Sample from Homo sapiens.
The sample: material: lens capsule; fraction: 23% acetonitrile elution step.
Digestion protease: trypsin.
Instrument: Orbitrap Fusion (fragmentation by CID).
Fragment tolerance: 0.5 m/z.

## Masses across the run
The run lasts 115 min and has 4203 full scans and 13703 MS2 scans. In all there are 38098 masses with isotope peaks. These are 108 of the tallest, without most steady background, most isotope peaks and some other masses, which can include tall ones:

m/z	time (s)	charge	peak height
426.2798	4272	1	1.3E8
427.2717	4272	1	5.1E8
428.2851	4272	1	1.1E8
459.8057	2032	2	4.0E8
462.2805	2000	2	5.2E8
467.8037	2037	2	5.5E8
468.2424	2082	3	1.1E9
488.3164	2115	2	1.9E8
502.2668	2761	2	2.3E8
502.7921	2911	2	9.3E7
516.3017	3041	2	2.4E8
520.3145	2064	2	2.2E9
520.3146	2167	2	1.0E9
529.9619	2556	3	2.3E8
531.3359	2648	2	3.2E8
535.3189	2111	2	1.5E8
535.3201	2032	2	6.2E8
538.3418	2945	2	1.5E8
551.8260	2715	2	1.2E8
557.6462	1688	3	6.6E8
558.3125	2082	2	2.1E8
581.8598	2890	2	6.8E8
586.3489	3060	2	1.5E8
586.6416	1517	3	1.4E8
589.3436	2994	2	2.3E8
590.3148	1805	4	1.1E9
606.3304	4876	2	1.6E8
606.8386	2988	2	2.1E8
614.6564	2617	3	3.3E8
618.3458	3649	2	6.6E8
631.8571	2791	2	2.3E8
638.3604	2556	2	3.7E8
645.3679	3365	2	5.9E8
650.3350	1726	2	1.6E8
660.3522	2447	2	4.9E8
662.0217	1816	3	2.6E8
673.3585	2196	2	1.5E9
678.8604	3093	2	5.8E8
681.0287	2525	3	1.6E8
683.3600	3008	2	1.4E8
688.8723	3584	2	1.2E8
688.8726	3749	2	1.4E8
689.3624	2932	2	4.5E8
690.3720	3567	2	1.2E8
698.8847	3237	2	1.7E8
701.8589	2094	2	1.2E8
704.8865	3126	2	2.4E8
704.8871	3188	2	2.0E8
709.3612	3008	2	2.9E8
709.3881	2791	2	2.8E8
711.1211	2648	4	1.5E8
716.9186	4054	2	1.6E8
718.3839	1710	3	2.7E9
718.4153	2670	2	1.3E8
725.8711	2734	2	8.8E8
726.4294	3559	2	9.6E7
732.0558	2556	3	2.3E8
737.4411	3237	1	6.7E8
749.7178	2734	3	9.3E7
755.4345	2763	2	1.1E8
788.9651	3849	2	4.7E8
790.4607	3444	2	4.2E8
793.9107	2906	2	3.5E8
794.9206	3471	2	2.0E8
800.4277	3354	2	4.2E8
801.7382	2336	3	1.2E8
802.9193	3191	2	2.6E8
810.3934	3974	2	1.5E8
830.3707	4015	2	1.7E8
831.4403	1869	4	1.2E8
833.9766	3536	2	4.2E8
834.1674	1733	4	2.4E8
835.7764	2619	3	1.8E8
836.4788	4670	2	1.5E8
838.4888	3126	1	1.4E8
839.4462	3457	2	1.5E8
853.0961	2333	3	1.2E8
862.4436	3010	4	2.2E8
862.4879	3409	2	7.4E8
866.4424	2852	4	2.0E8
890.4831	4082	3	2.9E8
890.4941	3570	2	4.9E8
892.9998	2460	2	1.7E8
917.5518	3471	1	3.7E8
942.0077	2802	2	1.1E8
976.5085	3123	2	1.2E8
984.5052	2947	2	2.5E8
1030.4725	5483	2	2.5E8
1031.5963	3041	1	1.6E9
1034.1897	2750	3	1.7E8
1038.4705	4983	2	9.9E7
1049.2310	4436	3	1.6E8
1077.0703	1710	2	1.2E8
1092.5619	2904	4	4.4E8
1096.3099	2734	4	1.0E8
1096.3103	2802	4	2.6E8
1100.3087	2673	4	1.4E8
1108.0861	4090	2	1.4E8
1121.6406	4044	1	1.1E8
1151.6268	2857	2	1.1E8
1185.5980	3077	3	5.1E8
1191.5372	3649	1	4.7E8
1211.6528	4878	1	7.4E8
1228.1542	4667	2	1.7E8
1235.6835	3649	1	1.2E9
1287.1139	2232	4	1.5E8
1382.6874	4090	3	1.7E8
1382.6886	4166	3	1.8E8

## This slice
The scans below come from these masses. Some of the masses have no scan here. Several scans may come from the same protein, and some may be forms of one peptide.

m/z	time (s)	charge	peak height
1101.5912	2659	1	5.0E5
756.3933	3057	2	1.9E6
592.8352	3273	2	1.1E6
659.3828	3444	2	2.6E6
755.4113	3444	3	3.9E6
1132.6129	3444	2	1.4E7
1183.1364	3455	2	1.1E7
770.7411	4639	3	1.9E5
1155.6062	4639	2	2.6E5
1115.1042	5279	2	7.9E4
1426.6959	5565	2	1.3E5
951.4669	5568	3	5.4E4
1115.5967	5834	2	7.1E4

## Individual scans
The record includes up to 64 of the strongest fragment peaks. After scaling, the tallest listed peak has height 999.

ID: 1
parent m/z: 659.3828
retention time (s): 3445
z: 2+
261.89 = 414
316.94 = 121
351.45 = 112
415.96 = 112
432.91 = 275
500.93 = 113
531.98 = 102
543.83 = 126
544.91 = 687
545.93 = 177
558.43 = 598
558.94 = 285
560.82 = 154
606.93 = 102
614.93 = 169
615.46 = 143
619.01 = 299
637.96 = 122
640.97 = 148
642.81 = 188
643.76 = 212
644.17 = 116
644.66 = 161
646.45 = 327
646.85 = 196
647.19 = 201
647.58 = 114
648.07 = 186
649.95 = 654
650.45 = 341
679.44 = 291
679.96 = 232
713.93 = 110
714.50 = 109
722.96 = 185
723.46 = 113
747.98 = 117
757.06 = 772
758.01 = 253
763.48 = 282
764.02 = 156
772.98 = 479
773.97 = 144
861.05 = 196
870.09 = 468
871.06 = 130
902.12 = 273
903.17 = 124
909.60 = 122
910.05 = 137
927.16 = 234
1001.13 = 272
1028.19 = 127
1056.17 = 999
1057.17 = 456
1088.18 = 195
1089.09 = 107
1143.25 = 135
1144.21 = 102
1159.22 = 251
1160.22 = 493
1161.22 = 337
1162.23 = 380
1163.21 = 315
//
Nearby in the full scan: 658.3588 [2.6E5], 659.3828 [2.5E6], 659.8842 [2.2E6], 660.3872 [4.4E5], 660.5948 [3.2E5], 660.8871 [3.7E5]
Annotated peaks: 261.89 y2; 560.82 y5; 772.98 y7; 902.12 y8; 1001.13 y9; 500.93 y9++; 316.94 b1; 415.96 b2; 544.91 b3; 757.06 b5; 870.09 b6; 927.16 b7; 1056.17 b8; 1143.25 b9; 649.95 p-H2O++; 545.93 b3 M+1; 758.01 b5 M+1; 773.97 y7 M+1; 871.06 b6 M+1; 903.17 y8 M+1; 1057.17 b8 M+1; 1144.21 b9 M+1
Putative IDs:
#1 [TMT6plex]-SVELVLGESR (prob. 95%)

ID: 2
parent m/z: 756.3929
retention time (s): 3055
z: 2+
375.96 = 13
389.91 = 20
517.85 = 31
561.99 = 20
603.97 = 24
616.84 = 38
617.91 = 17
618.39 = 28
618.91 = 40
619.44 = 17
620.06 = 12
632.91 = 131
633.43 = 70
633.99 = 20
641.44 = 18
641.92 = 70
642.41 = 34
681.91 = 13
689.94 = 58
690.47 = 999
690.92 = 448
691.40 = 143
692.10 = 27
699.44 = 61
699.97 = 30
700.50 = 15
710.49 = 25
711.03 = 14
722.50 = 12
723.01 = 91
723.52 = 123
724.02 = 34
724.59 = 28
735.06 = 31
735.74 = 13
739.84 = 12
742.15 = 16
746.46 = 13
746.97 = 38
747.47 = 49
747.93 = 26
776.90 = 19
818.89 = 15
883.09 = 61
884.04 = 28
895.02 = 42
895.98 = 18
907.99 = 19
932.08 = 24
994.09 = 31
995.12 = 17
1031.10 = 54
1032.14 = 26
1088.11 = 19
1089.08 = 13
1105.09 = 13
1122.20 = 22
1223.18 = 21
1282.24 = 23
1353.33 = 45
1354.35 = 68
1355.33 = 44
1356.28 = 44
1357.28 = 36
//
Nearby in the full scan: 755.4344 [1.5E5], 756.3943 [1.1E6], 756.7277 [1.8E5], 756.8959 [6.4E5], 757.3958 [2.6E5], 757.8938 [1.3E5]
Annotated peaks: 603.97 y3; 735.06 y4; 895.02 y5; 994.09 y6; 1122.20 y7; 517.85 b2; 616.84 b3; 632.91 b6++; 690.47 b7++; 617.91 b3 M+1; 895.98 y5 M+1; 995.12 y6 M+1
Putative IDs:
#1 [TMT6plex]-C[Carbamidomethyl]QVC[Carbamidomethyl]MK[TMT6plex]N[Deamidated]L (prob. 98%)

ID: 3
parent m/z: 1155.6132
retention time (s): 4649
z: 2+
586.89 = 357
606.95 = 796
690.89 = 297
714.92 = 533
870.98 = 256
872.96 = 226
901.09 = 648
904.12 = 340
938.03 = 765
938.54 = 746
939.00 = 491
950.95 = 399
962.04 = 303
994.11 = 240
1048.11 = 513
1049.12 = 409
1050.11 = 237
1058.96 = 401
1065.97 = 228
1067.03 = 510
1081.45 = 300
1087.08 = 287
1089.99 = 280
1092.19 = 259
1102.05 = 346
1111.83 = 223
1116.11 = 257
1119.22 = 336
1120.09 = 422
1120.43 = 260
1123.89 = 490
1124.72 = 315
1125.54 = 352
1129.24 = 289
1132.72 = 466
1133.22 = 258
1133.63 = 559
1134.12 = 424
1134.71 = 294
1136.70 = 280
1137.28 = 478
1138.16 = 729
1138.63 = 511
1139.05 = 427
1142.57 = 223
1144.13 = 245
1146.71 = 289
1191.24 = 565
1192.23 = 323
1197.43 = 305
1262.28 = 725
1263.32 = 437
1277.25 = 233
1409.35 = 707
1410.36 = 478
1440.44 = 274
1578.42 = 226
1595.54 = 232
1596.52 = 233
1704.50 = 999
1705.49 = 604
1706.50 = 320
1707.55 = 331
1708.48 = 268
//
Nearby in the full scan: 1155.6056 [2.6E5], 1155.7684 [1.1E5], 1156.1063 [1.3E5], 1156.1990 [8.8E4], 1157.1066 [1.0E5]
Annotated peaks: 962.04 y6; 1191.24 y8; 1262.28 y9; 1409.35 y10; 1595.54 y11; 586.89 b3; 714.92 b4; 901.09 b5; 1048.11 b6; 1119.22 b7; 1578.42 b11; 1049.12 b6 M+1; 1192.23 y8 M+1; 1263.32 y9 M+1; 1410.36 y10 M+1; 1596.52 y11 M+1
Putative IDs:
#1 [TMT6plex]-EVEQWFATQTEELNK[TMT6plex] (prob. 85%)

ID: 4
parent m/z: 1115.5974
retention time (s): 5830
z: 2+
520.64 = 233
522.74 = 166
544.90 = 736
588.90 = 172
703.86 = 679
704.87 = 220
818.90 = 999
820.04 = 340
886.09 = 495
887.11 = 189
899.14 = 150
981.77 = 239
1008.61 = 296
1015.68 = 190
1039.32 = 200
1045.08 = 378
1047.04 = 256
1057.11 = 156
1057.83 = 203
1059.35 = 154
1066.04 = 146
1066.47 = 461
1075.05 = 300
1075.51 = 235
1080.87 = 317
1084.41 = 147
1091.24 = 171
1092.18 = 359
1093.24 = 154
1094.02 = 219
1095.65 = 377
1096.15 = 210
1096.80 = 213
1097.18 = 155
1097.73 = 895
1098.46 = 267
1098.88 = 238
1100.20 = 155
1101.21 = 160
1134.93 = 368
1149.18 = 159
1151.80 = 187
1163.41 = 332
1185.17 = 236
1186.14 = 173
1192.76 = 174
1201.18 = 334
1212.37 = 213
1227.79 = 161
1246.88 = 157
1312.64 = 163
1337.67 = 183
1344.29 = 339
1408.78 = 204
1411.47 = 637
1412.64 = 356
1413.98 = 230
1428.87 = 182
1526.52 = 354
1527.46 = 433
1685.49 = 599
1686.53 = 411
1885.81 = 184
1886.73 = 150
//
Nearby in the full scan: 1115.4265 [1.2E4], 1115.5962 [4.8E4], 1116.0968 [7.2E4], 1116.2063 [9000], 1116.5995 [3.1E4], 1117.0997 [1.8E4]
Annotated peaks: 544.90 y5; 886.09 y8; 1098.46 y10; 1185.17 y11; 1411.47 y13; 1526.52 y14; 1885.81 y17; 588.90 b3; 703.86 b4; 818.90 b5; 1045.08 b7; 1344.29 b10; 1685.49 b13; 1212.37 b9-NH3; 704.87 b4 M+1; 820.04 b5 M+1; 887.11 y8 M+1; 1186.14 y11 M+1; 1412.64 y13 M+1; 1686.53 b13 M+1; 1886.73 y17 M+1
Putative IDs:
#1 [TMT6plex]-DMIDN[Deamidated]LLSPDLIDGVLTR (prob. 30%)

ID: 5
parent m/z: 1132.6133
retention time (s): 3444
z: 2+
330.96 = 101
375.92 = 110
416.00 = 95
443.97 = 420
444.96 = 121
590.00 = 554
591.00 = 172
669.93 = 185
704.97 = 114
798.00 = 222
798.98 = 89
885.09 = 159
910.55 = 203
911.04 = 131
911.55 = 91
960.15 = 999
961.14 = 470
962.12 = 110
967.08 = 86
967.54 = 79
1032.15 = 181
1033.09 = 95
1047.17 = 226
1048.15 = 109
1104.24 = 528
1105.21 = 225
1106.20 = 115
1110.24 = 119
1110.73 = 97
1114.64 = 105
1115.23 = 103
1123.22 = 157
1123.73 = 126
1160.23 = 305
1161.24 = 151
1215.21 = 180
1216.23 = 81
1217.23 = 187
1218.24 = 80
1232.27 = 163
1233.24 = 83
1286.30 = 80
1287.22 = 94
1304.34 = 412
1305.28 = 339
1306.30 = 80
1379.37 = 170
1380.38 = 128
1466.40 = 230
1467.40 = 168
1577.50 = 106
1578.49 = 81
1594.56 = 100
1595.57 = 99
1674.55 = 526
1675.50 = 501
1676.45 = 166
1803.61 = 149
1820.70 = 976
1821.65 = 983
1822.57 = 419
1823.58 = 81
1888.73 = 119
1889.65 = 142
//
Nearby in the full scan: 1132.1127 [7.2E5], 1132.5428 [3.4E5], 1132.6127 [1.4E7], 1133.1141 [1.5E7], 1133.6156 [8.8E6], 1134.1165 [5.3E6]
Annotated peaks: 375.92 y1; 590.00 y3; 704.97 y4; 960.15 y7; 1047.17 y8; 1104.24 y9; 1232.27 y10; 1379.37 y11; 1466.40 y12; 1594.56 y13; 1820.70 y15; 910.55 y15++; 967.08 y16++; 330.96 b1; 443.97 b2; 669.93 b4; 798.00 b5; 885.09 b6; 1032.15 b7; 1160.23 b8; 1217.23 b9; 1304.34 b10; 1674.55 b14; 1888.73 b16; 1215.21 y10-NH3; 1577.50 y13-NH3; 1803.61 y15-NH3; 1286.30 b10-H2O; 1287.22 b10-NH3; 416.00 a2; 1123.22 p-H2O++; 444.96 b2 M+1; 591.00 y3 M+1; 798.98 b5 M+1; 961.14 y7 M+1; 1033.09 b7 M+1; 1048.15 y8 M+1; 1105.21 y9 M+1; 1161.24 b8 M+1; 1216.23 y10-NH3 M+1; 1218.24 b9 M+1; 1233.24 y10 M+1; 1305.28 b10 M+1; 1380.38 y11 M+1; 1467.40 y12 M+1; 1578.49 y13-NH3 M+1; 1595.57 y13 M+1; 1675.50 b14 M+1; 1821.65 y15 M+1; 1889.65 b16 M+1
Putative IDs:
#1 [TMT6plex]-TIPEQSFQGSPSADTLK[TMT6plex] (prob. 99%)

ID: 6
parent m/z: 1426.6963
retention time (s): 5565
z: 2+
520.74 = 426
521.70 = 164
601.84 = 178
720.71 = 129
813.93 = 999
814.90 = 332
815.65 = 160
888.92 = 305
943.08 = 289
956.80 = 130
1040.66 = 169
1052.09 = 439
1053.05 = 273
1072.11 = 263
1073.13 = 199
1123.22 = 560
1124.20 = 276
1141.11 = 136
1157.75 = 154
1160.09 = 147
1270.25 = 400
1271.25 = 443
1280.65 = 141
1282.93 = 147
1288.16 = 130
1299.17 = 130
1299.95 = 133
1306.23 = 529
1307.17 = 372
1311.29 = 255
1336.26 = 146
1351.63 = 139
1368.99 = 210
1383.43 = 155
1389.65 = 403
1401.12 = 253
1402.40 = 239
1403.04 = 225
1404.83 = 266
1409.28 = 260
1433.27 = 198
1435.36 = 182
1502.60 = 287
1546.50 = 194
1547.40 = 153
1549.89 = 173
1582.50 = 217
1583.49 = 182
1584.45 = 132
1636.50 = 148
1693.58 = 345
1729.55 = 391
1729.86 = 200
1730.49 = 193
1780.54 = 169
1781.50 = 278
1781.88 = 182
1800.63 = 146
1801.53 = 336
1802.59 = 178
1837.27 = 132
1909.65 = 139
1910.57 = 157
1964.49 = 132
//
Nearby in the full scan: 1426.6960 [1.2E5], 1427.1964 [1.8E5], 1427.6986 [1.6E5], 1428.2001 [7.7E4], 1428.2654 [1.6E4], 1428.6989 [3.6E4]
Annotated peaks: 1052.09 y9; 1123.22 y10; 1270.25 y11; 1433.27 y12; 1546.50 y13; 1693.58 y14; 1780.54 y15; 1909.65 y16; 601.84 b4; 813.93 b6; 943.08 b7; 1072.11 b8; 1306.23 b10; 1582.50 b12; 1729.55 b13; 1800.63 b14; 1141.11 b9-H2O; 1288.16 b10-H2O; 814.90 b6 M+1; 1053.05 y9 M+1; 1073.13 b8 M+1; 1124.20 y10 M+1; 1307.17 b10 M+1; 1547.40 y13 M+1; 1583.49 b12 M+1; 1910.57 y16 M+1
Putative IDs:
#1 [TMT6plex]-DVTGPDEESFLYFAYGSNLLTER (prob. 90%)

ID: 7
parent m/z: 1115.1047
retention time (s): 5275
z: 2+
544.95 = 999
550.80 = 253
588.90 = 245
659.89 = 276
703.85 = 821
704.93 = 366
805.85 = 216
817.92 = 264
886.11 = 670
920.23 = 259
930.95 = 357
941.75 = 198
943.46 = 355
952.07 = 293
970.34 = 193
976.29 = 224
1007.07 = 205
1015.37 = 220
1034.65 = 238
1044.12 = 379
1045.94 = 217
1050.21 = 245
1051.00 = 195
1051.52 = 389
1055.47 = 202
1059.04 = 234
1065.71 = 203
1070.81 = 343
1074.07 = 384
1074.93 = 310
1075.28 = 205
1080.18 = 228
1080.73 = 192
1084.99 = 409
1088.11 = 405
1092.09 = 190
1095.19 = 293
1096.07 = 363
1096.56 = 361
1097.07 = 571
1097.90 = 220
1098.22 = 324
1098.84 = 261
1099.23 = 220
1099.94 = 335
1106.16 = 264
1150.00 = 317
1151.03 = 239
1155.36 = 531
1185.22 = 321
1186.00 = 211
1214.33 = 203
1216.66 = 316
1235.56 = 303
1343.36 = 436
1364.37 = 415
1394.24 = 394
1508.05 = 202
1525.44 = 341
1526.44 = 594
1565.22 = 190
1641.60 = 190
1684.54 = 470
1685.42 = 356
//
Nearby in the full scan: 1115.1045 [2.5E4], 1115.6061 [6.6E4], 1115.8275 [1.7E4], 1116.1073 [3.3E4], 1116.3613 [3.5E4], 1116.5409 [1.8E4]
Annotated peaks: 544.95 y5; 659.89 y6; 886.11 y8; 1098.22 y10; 1185.22 y11; 1525.44 y14; 588.90 b3; 817.92 b5; 1044.12 b7; 1343.36 b10; 1684.54 b13; 1080.18 y10-H2O; 1685.42 b13 M+1
Putative IDs:
#1 [TMT6plex]-DMIDNLLSPDLIDGVLTR (prob. 95%)

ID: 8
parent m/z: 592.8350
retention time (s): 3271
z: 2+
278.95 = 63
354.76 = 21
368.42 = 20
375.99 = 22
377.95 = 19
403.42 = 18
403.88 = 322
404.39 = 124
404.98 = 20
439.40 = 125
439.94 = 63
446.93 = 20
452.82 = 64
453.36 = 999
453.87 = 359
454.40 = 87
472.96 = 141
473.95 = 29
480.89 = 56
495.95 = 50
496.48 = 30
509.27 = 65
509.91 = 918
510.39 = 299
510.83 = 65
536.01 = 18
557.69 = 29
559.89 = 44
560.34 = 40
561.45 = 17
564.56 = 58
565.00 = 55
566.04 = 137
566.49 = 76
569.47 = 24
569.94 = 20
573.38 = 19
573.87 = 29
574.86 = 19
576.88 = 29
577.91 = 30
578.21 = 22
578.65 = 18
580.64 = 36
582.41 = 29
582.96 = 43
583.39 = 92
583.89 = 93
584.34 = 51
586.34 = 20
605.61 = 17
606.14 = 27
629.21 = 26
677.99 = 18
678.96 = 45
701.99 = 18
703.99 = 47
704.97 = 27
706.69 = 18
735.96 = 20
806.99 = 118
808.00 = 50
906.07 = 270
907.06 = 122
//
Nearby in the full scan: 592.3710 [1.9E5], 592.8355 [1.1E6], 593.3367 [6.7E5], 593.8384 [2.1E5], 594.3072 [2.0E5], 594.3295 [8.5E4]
Annotated peaks: 278.95 y2; 703.99 y7; 480.89 b2; 577.91 b3; 678.96 b4; 806.99 b6; 403.88 b6++; 906.07 b7; 453.36 b7++; 509.91 b8++; 559.89 b3-H2O; 452.82 a2; 583.39 p-H2O++; 704.97 y7 M+1; 808.00 b6 M+1; 907.06 b7 M+1
Putative IDs:
#1 [TMT6plex]-HNPTGAVLF (prob. 95%)

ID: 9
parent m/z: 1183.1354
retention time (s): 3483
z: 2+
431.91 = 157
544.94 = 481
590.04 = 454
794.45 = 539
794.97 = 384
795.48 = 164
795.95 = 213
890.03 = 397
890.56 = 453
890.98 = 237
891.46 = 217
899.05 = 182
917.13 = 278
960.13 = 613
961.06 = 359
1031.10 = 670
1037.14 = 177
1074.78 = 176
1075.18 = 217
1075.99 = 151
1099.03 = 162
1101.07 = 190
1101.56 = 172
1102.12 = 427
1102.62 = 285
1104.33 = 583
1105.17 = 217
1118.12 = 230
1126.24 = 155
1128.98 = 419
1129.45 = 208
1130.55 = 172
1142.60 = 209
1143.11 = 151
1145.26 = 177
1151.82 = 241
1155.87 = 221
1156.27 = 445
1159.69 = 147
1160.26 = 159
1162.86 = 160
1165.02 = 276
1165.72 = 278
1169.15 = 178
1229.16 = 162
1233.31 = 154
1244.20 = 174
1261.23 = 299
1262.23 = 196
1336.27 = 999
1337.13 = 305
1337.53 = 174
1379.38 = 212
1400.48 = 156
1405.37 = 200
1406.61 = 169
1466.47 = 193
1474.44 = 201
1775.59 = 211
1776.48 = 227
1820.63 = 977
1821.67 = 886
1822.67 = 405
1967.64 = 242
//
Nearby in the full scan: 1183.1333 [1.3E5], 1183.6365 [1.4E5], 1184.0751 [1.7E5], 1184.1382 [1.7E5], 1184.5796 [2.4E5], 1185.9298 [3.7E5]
Annotated peaks: 590.04 y3; 960.13 y7; 1104.33 y9; 1379.38 y11; 1466.47 y12; 1820.63 y15; 431.91 b2; 544.94 b3; 899.05 b6; 1261.23 b9; 1405.37 b11; 1775.59 b15; 1244.20 b9-NH3; 1233.31 a9; 1474.44 a12; 961.06 y7 M+1; 1105.17 y9 M+1; 1262.23 b9 M+1; 1776.48 b15 M+1; 1821.67 y15 M+1
Putative IDs:
#1 [TMT6plex]-TTIPEQSFQGSPSADTLK[TMT6plex] (prob. 35%)

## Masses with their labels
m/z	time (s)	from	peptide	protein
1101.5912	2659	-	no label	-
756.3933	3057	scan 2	[TMT6plex]-C[Carbamidomethyl]QVC[Carbamidomethyl]MK[TMT6plex]N[Deamidated]L	COL4A2
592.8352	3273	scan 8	[TMT6plex]-HNPTGAVLF	SERPINE2
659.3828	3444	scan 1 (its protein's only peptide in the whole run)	[TMT6plex]-SVELVLGESR	BMPER (rests on one peptide)
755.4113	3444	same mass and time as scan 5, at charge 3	[TMT6plex]-TIPEQSFQGSPSADTLK[TMT6plex]	COL4A2
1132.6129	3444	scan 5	[TMT6plex]-TIPEQSFQGSPSADTLK[TMT6plex]	COL4A2
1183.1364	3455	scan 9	[TMT6plex]-TTIPEQSFQGSPSADTLK[TMT6plex] (only a guess)	COL4A2, if the peptide is right
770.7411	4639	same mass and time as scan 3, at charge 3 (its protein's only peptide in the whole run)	[TMT6plex]-EVEQWFATQTEELNK[TMT6plex]	KRT33B (or a close relative), a contaminant (rests on one peptide)
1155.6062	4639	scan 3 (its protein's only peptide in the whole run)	[TMT6plex]-EVEQWFATQTEELNK[TMT6plex]	KRT33B (or a close relative), a contaminant (rests on one peptide)
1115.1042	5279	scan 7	[TMT6plex]-DMIDNLLSPDLIDGVLTR	SERPINE2
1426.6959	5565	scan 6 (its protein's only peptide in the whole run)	[TMT6plex]-DVTGPDEESFLYFAYGSNLLTER	GGCT (rests on one peptide)
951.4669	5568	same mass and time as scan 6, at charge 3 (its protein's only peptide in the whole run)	[TMT6plex]-DVTGPDEESFLYFAYGSNLLTER	GGCT (rests on one peptide)
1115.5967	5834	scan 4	[TMT6plex]-DMIDN[Deamidated]LLSPDLIDGVLTR (only a guess)	SERPINE2, if the peptide is right

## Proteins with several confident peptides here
- Scans 2 and 5: 2 peptides of Collagen alpha-2(IV) chain (COL4A2, P08572). These scans cover residues 1678-1694 and 1705-1712 of its 1712 residues. Scan 9 may belong here too.
- Scans 7 and 8: 2 peptides of Glia-derived nexin (SERPINE2, P07093). These scans cover residues 163-180 and 383-391 of its 398 residues. Scan 4 may belong here too.